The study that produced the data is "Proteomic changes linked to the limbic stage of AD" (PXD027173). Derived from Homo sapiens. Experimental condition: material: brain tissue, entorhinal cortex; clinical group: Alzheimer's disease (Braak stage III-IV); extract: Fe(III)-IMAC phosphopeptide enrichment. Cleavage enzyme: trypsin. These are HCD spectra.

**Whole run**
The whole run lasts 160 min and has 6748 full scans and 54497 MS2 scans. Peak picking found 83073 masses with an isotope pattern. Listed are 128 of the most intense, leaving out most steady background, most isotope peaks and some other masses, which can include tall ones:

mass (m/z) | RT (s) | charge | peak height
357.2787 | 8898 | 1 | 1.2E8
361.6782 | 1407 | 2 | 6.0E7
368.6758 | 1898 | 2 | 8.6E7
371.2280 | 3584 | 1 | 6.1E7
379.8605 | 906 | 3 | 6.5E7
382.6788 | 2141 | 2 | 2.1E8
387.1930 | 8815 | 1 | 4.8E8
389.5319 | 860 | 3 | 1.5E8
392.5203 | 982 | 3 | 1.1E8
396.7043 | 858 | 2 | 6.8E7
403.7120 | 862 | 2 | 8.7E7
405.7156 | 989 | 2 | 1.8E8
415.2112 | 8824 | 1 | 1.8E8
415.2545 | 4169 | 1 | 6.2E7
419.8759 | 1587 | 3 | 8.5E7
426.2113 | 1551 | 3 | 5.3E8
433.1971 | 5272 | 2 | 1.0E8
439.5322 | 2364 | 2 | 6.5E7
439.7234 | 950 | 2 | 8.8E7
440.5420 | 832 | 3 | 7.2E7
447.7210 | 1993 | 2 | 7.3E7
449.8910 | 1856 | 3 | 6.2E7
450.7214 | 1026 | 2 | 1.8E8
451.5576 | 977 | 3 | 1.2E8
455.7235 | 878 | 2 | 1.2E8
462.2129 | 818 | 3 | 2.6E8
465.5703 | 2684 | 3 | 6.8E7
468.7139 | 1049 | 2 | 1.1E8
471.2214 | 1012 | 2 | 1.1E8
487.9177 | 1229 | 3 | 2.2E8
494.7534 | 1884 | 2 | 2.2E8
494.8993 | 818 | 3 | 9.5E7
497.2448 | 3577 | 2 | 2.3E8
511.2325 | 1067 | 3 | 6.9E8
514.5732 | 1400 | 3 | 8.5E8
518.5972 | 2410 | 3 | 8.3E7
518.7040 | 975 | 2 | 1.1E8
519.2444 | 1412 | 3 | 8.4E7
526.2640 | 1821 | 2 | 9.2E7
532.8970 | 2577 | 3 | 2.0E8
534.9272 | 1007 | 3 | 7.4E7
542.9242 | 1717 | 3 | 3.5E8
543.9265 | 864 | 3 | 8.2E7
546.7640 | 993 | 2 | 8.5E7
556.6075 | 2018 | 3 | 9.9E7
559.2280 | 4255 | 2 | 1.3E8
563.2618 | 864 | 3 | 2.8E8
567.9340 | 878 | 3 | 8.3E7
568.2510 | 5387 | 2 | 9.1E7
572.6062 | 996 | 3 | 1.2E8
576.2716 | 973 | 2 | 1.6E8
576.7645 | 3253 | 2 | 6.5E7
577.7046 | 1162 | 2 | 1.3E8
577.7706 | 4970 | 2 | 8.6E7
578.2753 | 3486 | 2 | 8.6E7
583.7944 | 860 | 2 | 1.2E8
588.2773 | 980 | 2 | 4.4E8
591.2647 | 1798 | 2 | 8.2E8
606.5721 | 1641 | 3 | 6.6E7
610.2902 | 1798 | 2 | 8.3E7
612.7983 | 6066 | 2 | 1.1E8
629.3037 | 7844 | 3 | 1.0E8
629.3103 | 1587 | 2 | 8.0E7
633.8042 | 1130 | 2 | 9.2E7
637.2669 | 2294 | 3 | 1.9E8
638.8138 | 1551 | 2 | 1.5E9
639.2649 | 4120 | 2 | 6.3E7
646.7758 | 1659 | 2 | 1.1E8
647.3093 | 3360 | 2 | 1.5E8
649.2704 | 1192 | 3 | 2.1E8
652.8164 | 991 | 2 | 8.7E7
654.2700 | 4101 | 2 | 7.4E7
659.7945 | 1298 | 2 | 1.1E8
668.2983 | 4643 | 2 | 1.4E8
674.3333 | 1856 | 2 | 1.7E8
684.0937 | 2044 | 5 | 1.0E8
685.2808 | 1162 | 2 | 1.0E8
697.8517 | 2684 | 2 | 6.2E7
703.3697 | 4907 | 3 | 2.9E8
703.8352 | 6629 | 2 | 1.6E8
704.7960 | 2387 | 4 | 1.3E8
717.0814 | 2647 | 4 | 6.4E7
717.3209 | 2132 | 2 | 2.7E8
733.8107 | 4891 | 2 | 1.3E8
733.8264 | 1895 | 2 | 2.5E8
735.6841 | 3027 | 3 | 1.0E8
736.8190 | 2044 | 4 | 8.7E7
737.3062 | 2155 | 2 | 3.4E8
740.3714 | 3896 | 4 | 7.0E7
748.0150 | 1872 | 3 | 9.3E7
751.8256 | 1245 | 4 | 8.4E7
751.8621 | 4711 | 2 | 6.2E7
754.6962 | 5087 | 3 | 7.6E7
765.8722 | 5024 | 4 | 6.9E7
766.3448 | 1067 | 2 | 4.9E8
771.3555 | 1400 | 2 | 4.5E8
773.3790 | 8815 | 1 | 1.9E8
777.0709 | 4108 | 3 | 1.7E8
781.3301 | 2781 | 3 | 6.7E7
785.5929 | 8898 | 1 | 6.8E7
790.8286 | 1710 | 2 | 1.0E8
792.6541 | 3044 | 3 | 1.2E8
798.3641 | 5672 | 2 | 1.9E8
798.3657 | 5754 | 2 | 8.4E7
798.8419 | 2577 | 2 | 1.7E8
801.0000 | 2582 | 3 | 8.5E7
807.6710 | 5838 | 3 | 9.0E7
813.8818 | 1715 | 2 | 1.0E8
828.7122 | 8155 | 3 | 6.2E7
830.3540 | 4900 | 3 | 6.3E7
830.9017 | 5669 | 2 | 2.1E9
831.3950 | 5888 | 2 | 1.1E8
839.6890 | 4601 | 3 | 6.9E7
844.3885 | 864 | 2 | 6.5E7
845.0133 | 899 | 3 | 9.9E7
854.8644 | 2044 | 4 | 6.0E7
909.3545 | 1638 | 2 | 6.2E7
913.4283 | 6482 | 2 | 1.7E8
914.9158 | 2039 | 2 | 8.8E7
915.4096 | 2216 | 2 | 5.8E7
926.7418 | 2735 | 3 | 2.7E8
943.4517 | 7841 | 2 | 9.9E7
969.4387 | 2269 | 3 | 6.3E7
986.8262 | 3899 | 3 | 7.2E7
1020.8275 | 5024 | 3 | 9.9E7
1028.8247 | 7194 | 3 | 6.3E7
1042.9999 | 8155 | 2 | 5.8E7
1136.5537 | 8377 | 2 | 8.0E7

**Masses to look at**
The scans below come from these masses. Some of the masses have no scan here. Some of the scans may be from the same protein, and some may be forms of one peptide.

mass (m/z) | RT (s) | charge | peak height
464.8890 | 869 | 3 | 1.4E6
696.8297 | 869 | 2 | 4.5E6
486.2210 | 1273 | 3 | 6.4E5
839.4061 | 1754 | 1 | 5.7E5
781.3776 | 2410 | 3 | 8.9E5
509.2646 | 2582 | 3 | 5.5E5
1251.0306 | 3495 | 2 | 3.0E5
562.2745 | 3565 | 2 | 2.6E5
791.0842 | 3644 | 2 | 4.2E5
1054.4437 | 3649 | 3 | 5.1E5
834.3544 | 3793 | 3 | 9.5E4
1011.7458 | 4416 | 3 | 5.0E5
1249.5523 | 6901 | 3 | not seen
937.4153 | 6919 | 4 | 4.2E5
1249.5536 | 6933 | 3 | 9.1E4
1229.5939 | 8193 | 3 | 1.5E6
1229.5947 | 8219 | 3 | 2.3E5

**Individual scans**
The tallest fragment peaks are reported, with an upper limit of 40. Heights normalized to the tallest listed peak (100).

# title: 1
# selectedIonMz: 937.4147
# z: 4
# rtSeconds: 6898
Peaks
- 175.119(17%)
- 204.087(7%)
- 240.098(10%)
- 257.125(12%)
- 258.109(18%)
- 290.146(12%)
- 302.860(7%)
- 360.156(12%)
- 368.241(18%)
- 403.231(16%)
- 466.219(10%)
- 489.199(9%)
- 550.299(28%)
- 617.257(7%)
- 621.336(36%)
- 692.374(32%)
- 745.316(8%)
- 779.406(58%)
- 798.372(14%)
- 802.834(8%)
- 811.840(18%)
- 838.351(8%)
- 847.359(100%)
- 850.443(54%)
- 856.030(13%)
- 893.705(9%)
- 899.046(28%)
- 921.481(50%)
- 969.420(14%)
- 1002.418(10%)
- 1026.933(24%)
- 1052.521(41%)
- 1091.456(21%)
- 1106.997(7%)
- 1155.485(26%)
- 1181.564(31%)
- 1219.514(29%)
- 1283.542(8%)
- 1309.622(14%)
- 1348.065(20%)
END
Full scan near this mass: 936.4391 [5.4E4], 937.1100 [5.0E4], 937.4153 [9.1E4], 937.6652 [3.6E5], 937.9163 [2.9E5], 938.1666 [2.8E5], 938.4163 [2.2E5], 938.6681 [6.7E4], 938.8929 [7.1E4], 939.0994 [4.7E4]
What each peak is:
175.119  y(1)
240.098  internal EQ-H2O
257.125  internal QQ
258.109  internal EQ
290.146  y(2)
360.156  internal PFD
368.241  b(3)-H3PO4
403.231  y(3)
466.219  b(3)
489.199  internal PFDE
550.299  y(4)
617.257  internal PFDEQ
621.336  y(5)
692.374  y(6)
745.316  internal PFDEQQ
779.406  y(7)
798.372  b(15)-H3PO4^2
802.834  b(14)-H2O^2
811.840  b(14)^2
838.351  b(15)-H2O^2
847.359  b(15)^2
850.443  y(8)
856.030  b(22)^3
899.046  b(23)^3
921.481  y(9)
969.420  b(17)^2
1026.933  b(18)^2
1052.521  y(10)
1091.456  b(19)^2
1155.485  b(20)^2
1181.564  y(11)
1219.514  b(21)^2
1283.542  b(22)^2
1309.622  y(12)
1348.065  b(23)^2
Rank 1: RKT[+79.9663]PPMSPAC[+57.0215]EDTAAPFDEQQQEMAASAAFIDR
How sure: strong, 90%
Not ruled out: RKTPPMS[+79.9663]PAC[+57.0215]EDTAAPFDEQQQEMAASAAFIDR [very weak, 10%]
The doubt is over which residue is modified.

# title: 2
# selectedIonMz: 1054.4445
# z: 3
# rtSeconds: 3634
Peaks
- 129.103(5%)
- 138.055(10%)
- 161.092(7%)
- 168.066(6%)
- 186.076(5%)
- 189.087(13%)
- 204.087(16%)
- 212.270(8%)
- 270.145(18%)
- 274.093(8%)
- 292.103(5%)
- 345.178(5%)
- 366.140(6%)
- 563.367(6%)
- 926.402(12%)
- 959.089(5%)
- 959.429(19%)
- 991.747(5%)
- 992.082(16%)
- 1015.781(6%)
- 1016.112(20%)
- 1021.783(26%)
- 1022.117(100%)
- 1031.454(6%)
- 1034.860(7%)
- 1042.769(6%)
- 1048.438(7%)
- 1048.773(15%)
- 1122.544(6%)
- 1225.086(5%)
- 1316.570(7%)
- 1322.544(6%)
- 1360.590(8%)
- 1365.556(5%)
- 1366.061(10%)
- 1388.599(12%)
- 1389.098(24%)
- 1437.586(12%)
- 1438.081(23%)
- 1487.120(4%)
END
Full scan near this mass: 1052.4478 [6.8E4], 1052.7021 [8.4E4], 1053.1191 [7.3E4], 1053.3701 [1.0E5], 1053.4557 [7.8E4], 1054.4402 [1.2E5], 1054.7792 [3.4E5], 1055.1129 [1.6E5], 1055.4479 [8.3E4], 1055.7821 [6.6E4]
What each peak is:
129.103  y(1)-H2O
161.092  a(2)
189.087  b(2)
270.145  b(3)-H2O
345.178  b(4)
563.367  y(4)
991.747  y(26)^3
992.082  y(26)^3 iso1
1021.783  parent-H3PO4^3
1048.438  parent-H2O^3
1048.773  parent-NH3^3
1122.544  y(9)
1316.570  y(23)-H3PO4^2
1365.556  y(23)^2
1366.061  y(23)^2 iso1
1388.599  y(25)-H3PO4^2
1389.098  y(25)-H3PO4^2 iso1
1437.586  y(25)^2
1438.081  y(25)^2 iso1
1487.120  y(26)^2
Rank 1: TSVGSSSSDEYKQEDSQGS[+79.9663]GEEEDFIRK
How sure: very weak, 35%
Not ruled out: TSVGSSSSDEYKQEDS[+79.9663]QGSGEEEDFIRK [very weak, 30%]; TSVGSSS[+79.9663]SDEYKQEDSQGSGEEEDFIRK [very weak, 10%]; TSVGSS[+79.9663]SSDEYKQEDSQGSGEEEDFIRK [very weak, 10%]
The doubt is over which residue is modified.

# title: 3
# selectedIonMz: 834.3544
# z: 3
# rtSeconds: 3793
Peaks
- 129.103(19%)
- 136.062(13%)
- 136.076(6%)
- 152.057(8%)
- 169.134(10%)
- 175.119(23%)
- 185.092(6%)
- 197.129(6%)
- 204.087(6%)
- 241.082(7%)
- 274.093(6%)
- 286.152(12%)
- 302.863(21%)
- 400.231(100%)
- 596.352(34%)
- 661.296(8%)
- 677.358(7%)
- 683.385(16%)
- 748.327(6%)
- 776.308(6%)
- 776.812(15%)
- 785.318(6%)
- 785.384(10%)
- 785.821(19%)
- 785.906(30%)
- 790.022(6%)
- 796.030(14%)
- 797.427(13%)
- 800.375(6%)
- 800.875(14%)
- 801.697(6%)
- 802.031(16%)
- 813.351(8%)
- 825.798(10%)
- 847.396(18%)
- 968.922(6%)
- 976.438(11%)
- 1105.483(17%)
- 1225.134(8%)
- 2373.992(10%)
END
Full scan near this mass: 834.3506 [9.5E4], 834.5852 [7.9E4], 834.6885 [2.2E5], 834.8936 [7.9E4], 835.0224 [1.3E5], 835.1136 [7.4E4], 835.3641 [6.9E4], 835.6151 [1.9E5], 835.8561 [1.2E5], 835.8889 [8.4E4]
What each peak is:
136.076  Imm-Y
169.134  internal PV-CO
175.119  y(1)
185.092  internal SP
197.129  internal PV
286.152  b(2)
400.231  y(3)
596.352  y(5)
661.296  b(5)
683.385  y(6)
748.327  b(6)
797.427  y(7)
801.697  parent-H3PO4^3
802.031  parent-H3PO4^3 iso1
847.396  b(7)
976.438  b(8)
1105.483  b(9)
Rank 1: REPYDSVEESSES[+79.9663]ENSPVPQR
How sure: weak, 45%
Not ruled out: REPYDSVEESS[+79.9663]ESENSPVPQR [very weak, 30%]; REPYDSVEES[+79.9663]SESENSPVPQR [very weak, 25%]
The doubt is over which residue is modified.

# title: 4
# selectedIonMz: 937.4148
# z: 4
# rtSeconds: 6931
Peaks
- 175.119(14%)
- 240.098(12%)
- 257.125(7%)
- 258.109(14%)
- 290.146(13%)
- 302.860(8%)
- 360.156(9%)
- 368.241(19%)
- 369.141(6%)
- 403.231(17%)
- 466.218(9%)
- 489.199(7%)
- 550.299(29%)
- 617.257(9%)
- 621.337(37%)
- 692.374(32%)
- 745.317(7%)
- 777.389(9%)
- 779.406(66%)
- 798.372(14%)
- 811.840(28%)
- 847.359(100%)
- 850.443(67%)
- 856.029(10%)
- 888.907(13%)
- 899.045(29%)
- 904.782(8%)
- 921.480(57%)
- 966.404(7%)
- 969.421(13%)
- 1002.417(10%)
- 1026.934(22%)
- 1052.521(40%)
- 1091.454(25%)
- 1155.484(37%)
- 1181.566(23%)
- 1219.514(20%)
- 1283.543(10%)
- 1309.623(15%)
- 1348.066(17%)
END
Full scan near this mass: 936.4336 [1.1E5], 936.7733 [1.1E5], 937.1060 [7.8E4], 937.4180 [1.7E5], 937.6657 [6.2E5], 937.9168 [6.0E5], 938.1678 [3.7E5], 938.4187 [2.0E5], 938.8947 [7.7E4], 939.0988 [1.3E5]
Same precursor as scan 1. The peaks in common include that scan's y(5), y(6), y(7), y(8), y(9), y(10), y(11) and y(12).
What each peak is:
175.119  y(1)
240.098  internal EQ-H2O
257.125  internal QQ
258.109  internal EQ
290.146  y(2)
360.156  internal PFD
368.241  b(3)-H3PO4
403.231  y(3)
466.218  b(3)
489.199  internal PFDE
550.299  y(4)
617.257  internal PFDEQ
621.337  y(5)
692.374  y(6)
745.317  internal PFDEQQ
779.406  y(7)
798.372  b(15)-H3PO4^2
811.840  b(14)^2
847.359  b(15)^2
850.443  y(8)
856.029  b(22)^3
899.045  b(23)^3
921.480  y(9)
966.404  b(25)^3
969.421  b(17)^2
1026.934  b(18)^2
1052.521  y(10)
1091.454  b(19)^2
1155.484  b(20)^2
1181.566  y(11)
1219.514  b(21)^2
1283.543  b(22)^2
1309.623  y(12)
1348.066  b(23)^2
Rank 1: RKT[+79.9663]PPMSPAC[+57.0215]EDTAAPFDEQQQEMAASAAFIDR
How sure: strong, 90%
Not ruled out: RKTPPMS[+79.9663]PAC[+57.0215]EDTAAPFDEQQQEMAASAAFIDR [very weak, 10%]
The doubt is over which residue is modified.

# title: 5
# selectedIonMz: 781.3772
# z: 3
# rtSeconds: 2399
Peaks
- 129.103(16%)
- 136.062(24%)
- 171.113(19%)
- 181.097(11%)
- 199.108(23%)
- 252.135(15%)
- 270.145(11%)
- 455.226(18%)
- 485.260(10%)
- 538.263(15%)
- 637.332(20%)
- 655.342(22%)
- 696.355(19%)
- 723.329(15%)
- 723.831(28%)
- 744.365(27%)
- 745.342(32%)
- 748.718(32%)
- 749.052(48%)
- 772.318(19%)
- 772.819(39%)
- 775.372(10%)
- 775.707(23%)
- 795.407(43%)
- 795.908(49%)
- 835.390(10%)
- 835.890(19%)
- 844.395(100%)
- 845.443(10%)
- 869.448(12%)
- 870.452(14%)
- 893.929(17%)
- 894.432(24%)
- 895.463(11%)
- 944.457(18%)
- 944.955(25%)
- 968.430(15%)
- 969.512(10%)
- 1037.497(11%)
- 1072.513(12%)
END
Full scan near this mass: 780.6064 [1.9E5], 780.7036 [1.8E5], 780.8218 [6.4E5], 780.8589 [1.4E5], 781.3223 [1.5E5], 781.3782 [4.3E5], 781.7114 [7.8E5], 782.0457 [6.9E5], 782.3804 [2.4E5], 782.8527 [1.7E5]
What each peak is:
171.113  a(2)
181.097  b(2)-H2O
199.108  b(2)
252.135  b(3)-H2O
270.145  b(3)
455.226  b(5)
485.260  y(8)^2
538.263  b(6)-H2O
637.332  b(7)-H2O
655.342  b(7)
696.355  y(12)-H3PO4^2
744.365  y(6)
745.342  y(12)^2
748.718  parent-H3PO4^3
749.052  parent-H3PO4^3 iso1
775.372  parent-H2O^3
775.707  parent-NH3^3
795.407  y(14)-H3PO4^2
795.908  y(14)-H3PO4^2 iso1
835.390  y(14)-H2O^2
835.890  y(14)-H2O^2 iso1
844.395  y(14)^2
893.929  y(15)^2
894.432  y(15)^2 iso1
895.463  y(16)-H3PO4^2
944.457  y(16)^2
944.955  y(16)^2 iso1
969.512  y(8)
1072.513  y(19)^2
Rank 1: PTAGQTVPTPQQS[+79.9663]PKPQEQSR
How sure: strong, 90%

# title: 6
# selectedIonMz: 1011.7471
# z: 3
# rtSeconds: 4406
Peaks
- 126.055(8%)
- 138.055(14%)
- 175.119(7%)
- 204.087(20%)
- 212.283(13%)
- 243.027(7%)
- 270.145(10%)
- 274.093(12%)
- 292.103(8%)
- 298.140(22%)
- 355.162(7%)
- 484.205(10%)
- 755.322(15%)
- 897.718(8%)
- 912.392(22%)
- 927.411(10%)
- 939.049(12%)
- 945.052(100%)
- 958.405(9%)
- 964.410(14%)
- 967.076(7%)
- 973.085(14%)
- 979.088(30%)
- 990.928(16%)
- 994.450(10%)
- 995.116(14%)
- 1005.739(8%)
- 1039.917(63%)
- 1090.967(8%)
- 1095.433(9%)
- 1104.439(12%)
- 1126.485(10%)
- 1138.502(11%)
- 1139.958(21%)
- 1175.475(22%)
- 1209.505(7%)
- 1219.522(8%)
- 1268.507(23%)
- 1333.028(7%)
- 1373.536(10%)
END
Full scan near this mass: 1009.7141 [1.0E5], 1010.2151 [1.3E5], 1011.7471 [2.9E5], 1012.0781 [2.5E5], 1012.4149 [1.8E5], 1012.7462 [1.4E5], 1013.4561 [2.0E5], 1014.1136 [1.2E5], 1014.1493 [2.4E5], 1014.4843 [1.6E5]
What each peak is:
175.119  y(1)
270.145  b(3)-H2O
927.411  y(16)^2
979.088  parent-H3PO4^3
994.450  y(8)
1005.739  parent-H2O^3
1138.502  y(10)
1209.505  y(21)-NH3^2
Rank 1: TSVGSS[+79.9663]SSDEYKQEDSQGSGEEEDFIR
How sure: very weak, 15%
Not ruled out: TSVGSSS[+79.9663]SDEYKQEDSQGSGEEEDFIR [very weak, 10%]; TSVGSSSS[+79.9663]DEYKQEDSQGSGEEEDFIR [very weak, 10%]; TSVGS[+79.9663]SSSDEYKQEDSQGSGEEEDFIR [very weak, 10%]
The doubt is over which residue is modified.

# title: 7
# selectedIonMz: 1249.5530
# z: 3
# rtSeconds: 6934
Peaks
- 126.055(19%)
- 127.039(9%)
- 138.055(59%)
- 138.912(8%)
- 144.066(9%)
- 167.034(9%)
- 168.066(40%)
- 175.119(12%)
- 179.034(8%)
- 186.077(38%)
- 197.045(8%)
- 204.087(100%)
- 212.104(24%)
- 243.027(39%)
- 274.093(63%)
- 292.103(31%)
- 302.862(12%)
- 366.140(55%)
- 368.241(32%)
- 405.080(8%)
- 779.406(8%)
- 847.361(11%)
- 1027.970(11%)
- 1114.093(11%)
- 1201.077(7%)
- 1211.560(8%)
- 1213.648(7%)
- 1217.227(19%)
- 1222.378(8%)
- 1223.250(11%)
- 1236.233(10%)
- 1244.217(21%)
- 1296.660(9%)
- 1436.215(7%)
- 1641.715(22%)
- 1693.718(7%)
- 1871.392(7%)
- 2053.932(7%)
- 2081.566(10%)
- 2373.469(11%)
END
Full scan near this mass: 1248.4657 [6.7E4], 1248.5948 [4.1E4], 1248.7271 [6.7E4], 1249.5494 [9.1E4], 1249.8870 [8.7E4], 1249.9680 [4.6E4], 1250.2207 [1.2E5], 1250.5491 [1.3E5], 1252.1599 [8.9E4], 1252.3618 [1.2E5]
What each peak is: no assignments
Rank 1: no reliable match

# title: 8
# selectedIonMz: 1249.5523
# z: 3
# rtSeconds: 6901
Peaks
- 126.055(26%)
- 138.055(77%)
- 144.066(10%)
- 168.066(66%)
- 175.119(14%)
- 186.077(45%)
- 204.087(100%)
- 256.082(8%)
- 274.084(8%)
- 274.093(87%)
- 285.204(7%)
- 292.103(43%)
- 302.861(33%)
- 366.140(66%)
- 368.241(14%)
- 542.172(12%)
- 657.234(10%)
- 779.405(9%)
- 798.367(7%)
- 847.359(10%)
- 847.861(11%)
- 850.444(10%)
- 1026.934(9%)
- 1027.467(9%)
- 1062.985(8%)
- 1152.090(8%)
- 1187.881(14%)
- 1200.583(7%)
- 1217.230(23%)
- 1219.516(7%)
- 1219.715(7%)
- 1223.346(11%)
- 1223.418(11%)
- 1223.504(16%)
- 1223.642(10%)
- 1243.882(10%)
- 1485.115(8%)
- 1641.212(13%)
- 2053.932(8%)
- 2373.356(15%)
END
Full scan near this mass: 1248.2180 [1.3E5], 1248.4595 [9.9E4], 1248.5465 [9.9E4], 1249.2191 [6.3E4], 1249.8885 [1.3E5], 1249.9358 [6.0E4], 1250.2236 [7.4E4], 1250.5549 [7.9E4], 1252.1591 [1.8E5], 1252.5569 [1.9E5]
The same neutral mass as scan 4, at another charge and at about the same time. The peaks in common include scan 4's b(15)^2, b(18)^2, b(21)^2, y(1), y(7) and y(8).
What each peak is:
175.119  y(1)
285.204  b(2)
368.241  b(3)-H3PO4
779.405  y(7)
798.367  b(15)-H3PO4^2
847.359  b(15)^2
847.861  b(15)^2 iso1
850.444  y(8)
1026.934  b(18)^2
1027.467  y(18)^2
1062.985  y(19)^2
1219.516  b(21)^2
1243.882  parent-NH3^3
1641.212  y(30)^2
2053.932  y(18)
Rank 1: RKT[+79.9663]PPMSPAC[+57.0215]EDTAAPFDEQQQEMAASAAFIDR
How sure: weak, 60%
Not ruled out: RKTPPMS[+79.9663]PAC[+57.0215]EDTAAPFDEQQQEMAASAAFIDR [very weak, 25%]
The doubt is over which residue is modified.

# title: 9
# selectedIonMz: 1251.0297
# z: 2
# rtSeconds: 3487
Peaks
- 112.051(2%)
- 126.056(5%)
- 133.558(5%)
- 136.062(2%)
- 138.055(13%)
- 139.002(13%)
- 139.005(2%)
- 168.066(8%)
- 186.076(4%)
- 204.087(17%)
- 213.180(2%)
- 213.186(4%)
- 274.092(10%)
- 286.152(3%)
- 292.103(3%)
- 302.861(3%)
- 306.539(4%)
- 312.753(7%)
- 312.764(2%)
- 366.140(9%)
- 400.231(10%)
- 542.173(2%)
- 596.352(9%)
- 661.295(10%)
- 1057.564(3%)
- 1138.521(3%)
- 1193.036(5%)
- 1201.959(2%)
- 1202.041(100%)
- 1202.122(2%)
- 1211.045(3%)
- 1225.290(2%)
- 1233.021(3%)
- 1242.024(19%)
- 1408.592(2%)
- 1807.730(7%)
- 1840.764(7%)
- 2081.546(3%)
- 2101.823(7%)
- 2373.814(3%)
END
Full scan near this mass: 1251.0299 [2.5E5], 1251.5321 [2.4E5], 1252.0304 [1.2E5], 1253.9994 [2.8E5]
What each peak is:
286.152  b(2)
400.231  y(3)
596.352  y(5)
661.295  b(5)
1202.041  parent-H3PO4^2
1242.024  parent-H2O^2
1408.592  b(12)
1807.730  b(16)-H3PO4
1840.764  y(16)
2101.823  b(18)
Rank 1: REPYDSVEESSESENS[+79.9663]PVPQR
How sure: moderate, 75%
Not ruled out: REPYDSVEESSES[+79.9663]ENSPVPQR [very weak, 15%]
The doubt is over which residue is modified.

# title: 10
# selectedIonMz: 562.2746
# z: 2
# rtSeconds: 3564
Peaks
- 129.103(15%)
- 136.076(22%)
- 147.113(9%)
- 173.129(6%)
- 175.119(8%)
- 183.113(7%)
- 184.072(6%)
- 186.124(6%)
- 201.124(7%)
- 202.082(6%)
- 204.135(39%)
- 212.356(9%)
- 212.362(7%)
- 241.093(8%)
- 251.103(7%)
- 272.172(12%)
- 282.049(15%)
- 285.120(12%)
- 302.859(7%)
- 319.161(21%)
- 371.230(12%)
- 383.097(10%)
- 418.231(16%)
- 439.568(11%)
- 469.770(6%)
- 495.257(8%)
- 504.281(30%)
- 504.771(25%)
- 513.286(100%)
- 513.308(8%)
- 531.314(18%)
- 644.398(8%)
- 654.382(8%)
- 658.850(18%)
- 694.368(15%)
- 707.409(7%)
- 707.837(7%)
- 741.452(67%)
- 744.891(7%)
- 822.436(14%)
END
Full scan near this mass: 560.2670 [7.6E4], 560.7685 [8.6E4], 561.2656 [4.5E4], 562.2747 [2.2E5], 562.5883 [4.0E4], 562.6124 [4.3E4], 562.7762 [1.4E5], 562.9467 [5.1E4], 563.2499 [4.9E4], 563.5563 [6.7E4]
What each peak is:
129.103  y(1)-H2O
147.113  y(1)
184.072  b(2)-H3PO4
186.124  y(2)-H2O
204.135  y(2)
282.049  b(2)
285.120  b(3)-H3PO4
319.161  y(3)
371.230  y(7)^2
383.097  b(3)
418.231  y(4)
469.770  y(9)-H2O^2
495.257  b(5)-H3PO4
513.286  parent-H3PO4^2
513.308  y(5)-H2O
531.314  y(5)
644.398  y(6)
707.409  b(7)-H3PO4
741.452  y(7)
822.436  b(8)-H3PO4
Rank 1: S[+79.9663]NTPILVDGK
How sure: moderate, 65%
Not ruled out: SNT[+79.9663]PILVDGK [very weak, 35%]
The doubt is over which residue is modified.

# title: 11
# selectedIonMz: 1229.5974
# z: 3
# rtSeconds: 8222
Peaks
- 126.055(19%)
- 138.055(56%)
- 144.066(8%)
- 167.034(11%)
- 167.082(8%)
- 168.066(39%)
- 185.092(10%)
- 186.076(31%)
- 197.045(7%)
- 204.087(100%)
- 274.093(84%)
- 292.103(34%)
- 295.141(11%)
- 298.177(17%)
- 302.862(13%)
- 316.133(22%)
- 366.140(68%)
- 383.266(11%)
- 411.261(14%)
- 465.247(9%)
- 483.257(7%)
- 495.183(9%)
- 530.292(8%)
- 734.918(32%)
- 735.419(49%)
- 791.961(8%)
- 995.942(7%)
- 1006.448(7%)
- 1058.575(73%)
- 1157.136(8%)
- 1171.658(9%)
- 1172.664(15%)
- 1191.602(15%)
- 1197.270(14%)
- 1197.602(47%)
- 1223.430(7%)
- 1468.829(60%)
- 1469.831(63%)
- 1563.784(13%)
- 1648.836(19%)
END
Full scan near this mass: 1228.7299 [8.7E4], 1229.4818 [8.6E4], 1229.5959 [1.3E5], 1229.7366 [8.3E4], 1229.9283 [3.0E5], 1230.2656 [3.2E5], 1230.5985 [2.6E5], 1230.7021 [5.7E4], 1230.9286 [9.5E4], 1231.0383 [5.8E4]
What each peak is:
167.082  b(2)-H2O
185.092  b(2)
295.141  b(3)-H2O
298.177  internal IPS
411.261  internal IPSL
465.247  b(5)-H2O
483.257  b(5)
734.918  y(13)^2
735.419  y(13)^2 iso1
1006.448  b(10)
1058.575  y(9)
1171.658  y(10)
1468.829  y(13)
1469.831  y(13) iso1
Rank 1: SPQGLSDTGYSSDGISSS[+79.9663]LGEIPSLIPTDEKDILK
How sure: very weak, 15%
Not ruled out: SPQGLSDTGYSSDGISS[+79.9663]SLGEIPSLIPTDEKDILK [very weak, 10%]; SPQGLSDTGYSS[+79.9663]DGISSSLGEIPSLIPTDEKDILK [very weak, 10%]; SPQGLSDTGYSSDGIS[+79.9663]SSLGEIPSLIPTDEKDILK [very weak, 10%]
The doubt is over which residue is modified.

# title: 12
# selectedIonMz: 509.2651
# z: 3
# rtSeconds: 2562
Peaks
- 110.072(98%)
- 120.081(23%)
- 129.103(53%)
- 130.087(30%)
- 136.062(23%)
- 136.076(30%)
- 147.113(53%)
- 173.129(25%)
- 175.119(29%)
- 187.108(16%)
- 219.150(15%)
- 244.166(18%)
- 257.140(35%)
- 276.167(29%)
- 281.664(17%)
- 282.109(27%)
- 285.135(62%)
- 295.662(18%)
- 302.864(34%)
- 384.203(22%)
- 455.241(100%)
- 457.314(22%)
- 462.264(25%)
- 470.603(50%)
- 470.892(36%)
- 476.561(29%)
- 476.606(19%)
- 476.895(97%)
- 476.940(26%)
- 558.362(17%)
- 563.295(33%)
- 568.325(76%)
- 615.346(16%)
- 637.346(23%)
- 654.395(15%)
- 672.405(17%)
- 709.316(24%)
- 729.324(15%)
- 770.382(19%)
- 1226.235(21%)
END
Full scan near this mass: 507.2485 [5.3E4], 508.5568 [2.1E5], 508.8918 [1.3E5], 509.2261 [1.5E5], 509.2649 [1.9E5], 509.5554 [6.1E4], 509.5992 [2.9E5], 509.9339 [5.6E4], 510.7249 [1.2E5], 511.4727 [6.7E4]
What each peak is:
110.072  Imm-H
120.081  Imm-F
129.103  y(1)-H2O
130.087  y(1)-NH3
147.113  y(1)
257.140  a(2)
285.135  b(2)
384.203  b(3)
455.241  b(4)
457.314  y(4)-H3PO4
476.606  parent-H3PO4^3
476.940  parent-H3PO4^3 iso1
558.362  y(5)-H3PO4
568.325  b(5)
637.346  b(6)-H2O
672.405  y(6)-H3PO4
770.382  y(6)
Rank 1: HFVALSTNTT[+79.9663]KVK
How sure: strong, 95%

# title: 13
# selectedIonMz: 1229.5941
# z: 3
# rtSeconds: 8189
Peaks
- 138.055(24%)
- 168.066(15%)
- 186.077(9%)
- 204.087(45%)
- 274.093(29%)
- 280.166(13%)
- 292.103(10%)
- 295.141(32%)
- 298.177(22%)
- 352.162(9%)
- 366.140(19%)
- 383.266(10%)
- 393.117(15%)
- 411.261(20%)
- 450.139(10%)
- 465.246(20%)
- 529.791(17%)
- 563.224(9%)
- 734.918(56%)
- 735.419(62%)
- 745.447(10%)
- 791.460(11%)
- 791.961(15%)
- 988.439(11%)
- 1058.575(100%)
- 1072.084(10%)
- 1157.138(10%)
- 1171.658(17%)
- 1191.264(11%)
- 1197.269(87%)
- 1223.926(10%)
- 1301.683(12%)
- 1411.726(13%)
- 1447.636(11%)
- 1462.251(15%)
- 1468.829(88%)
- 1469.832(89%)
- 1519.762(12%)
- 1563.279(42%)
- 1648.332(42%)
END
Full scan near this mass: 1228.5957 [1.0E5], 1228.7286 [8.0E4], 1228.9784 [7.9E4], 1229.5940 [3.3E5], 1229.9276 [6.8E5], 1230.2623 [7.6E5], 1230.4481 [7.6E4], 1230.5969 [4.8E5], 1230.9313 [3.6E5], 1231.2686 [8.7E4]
What each peak is:
280.166  internal IPS-H2O
295.141  b(3)-H3PO4
298.177  internal IPS
352.162  b(4)-H3PO4
393.117  b(3)
411.261  internal IPSL
450.139  b(4)
465.246  b(5)-H3PO4
529.791  y(9)^2
563.224  b(5)
734.918  y(13)^2
735.419  y(13)^2 iso1
745.447  y(6)
791.460  y(14)^2
791.961  y(14)^2 iso1
988.439  b(10)-H3PO4
1058.575  y(9)
1171.658  y(10)
1223.926  parent-NH3^3
1447.636  b(15)-H3PO4
1468.829  y(13)
1469.832  y(13) iso1
Rank 1: S[+79.9663]PQGLSDTGYSSDGISSSLGEIPSLIPTDEKDILK
How sure: strong, 90%

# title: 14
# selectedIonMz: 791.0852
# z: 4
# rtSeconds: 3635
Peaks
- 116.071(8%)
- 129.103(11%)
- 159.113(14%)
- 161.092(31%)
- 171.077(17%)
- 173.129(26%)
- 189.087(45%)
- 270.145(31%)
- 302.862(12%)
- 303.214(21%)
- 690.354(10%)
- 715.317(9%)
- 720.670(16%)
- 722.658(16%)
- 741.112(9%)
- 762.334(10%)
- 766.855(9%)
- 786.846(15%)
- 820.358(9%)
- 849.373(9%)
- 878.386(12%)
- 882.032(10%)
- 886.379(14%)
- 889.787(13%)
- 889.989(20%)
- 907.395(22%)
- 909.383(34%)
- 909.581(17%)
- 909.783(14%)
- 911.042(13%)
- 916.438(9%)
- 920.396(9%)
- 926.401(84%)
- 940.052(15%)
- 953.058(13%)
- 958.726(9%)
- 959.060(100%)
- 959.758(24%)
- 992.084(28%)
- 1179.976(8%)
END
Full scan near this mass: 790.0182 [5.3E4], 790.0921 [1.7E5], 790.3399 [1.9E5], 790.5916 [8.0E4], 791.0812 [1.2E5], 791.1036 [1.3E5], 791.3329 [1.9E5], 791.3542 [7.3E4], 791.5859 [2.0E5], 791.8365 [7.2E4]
What each peak is:
129.103  y(1)-H2O
161.092  a(2)
171.077  b(2)-H2O
189.087  b(2)
270.145  b(3)-H2O
303.214  y(2)
958.726  y(25)^3
Rank 1: TSVGSSSSDEYKQEDS[+79.9663]QGSGEEEDFIRK
How sure: very weak, 10%
Not ruled out: TSVGSS[+79.9663]SSDEYKQEDSQGSGEEEDFIRK [very weak, 10%]; TSVGSSS[+79.9663]SDEYKQEDSQGSGEEEDFIRK [very weak, 10%]; TSVGSSSS[+79.9663]DEYKQEDSQGSGEEEDFIRK [very weak, 10%]
The doubt is over which residue is modified.

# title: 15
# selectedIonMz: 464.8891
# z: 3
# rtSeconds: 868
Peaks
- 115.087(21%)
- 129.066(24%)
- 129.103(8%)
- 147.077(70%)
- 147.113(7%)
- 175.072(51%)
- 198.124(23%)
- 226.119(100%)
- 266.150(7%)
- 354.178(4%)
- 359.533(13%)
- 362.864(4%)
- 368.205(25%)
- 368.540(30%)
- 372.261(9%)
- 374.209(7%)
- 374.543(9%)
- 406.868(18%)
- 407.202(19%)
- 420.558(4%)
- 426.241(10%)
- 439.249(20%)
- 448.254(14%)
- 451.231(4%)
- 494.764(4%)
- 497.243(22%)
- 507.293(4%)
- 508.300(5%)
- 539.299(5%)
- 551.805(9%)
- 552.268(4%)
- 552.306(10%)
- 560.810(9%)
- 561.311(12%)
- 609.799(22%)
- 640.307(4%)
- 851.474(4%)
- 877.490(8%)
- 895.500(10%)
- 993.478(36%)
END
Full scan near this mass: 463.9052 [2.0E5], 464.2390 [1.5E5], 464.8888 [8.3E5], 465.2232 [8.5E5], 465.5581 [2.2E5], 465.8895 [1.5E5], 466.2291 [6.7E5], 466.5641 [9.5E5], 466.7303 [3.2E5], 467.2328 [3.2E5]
What each peak is:
129.103  y(1)-H2O
147.077  a(2)
147.113  y(1)
175.072  b(2)
354.178  internal QPQ
372.261  y(3)
406.868  y(10)^3
407.202  y(10)^3 iso1
448.254  y(8)-H3PO4^2
451.231  internal PQPQ
552.268  y(9)-H2O^2
560.810  y(10)-H3PO4^2
561.311  y(10)-H3PO4^2 iso1
609.799  y(10)^2
640.307  y(5)
895.500  y(8)-H3PO4
993.478  y(8)
Rank 1: SSPQPQQTS[+79.9663]PKK
How sure: strong, 85%
Not ruled out: SSPQPQQT[+79.9663]SPKK [very weak, 15%]
The doubt is over which residue is modified.

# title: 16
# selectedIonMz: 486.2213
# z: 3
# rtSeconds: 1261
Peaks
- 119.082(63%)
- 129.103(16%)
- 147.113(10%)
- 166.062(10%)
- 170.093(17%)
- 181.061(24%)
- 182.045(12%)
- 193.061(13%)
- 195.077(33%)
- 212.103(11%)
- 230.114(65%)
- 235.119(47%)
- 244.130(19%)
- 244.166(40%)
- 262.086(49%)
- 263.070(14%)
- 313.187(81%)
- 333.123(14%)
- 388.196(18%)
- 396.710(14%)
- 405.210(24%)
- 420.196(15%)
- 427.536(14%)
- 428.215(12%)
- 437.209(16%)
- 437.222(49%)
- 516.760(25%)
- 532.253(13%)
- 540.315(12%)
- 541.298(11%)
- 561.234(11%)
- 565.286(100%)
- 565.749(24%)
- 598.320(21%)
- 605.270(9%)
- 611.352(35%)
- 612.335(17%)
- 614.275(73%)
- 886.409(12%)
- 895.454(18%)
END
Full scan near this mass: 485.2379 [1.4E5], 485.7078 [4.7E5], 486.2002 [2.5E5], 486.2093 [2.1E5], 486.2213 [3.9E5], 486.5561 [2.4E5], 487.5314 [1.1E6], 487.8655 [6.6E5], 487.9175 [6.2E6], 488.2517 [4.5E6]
What each peak is:
129.103  y(1)-H2O
147.113  y(1)
212.103  b(2)-H2O
230.114  b(2)
244.166  y(2)
516.760  y(9)-H3PO4^2
565.286  y(10)-H3PO4^2
565.749  y(9)^2
598.320  y(5)
605.270  y(10)-H2O^2
614.275  y(10)^2
895.454  y(8)-H3PO4
Rank 1: TQPHEVS[+79.9663]PEQPK
How sure: very strong, 99%

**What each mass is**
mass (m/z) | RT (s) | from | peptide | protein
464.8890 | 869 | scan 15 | SSPQPQQTS[+79.9663]PKK (site uncertain) | PCLO
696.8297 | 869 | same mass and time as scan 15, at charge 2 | SSPQPQQTS[+79.9663]PKK (site uncertain) | PCLO
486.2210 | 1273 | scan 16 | TQPHEVS[+79.9663]PEQPK | PCLO
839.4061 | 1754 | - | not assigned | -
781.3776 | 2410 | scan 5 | PTAGQTVPTPQQS[+79.9663]PKPQEQSR | PCLO
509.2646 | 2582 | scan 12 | HFVALSTNTT[+79.9663]KVK | GPI
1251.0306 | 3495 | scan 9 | REPYDSVEESSESENS[+79.9663]PVPQR (site uncertain) | PCLO
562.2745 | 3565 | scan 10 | S[+79.9663]NTPILVDGK (site uncertain) | GPI
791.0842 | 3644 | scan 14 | TSVGSSSSDEYKQEDS[+79.9663]QGSGEEEDFIRK (only a guess) | PCLO, if the peptide is right
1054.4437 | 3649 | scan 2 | TSVGSSSSDEYKQEDSQGS[+79.9663]GEEEDFIRK (only a guess) | PCLO, if the peptide is right
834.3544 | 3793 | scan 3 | REPYDSVEESSES[+79.9663]ENSPVPQR (site uncertain) | PCLO
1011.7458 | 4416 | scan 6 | TSVGSS[+79.9663]SSDEYKQEDSQGSGEEEDFIR (only a guess) | PCLO, if the peptide is right
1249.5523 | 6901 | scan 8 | RKT[+79.9663]PPMSPAC[+57.0215]EDTAAPFDEQQQEMAASAAFIDR (site uncertain) | MPP3
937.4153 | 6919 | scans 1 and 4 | RKT[+79.9663]PPMSPAC[+57.0215]EDTAAPFDEQQQEMAASAAFIDR (site uncertain) | MPP3
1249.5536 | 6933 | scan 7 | not assigned | -
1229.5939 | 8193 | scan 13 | S[+79.9663]PQGLSDTGYSSDGISSSLGEIPSLIPTDEKDILK | PCLO
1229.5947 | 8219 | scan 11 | SPQGLSDTGYSSDGISSS[+79.9663]LGEIPSLIPTDEKDILK (only a guess) | PCLO, if the peptide is right

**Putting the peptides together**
- Scans 3, 5, 9, 13, 15 and 16: 5 peptides of Protein piccolo (PCLO, Q9Y6V0). These scans cover residues 675-686, 883-903, 1356-1390, 1436-1447 and 1507-1527 of its 5142 residues. Scans 2, 6, 11 and 14 may belong here too.
- Scans 10 and 12: 2 peptides of Glucose-6-phosphate isomerase (GPI, P06744). These scans cover residues 107-116 and 242-254 of its 558 residues.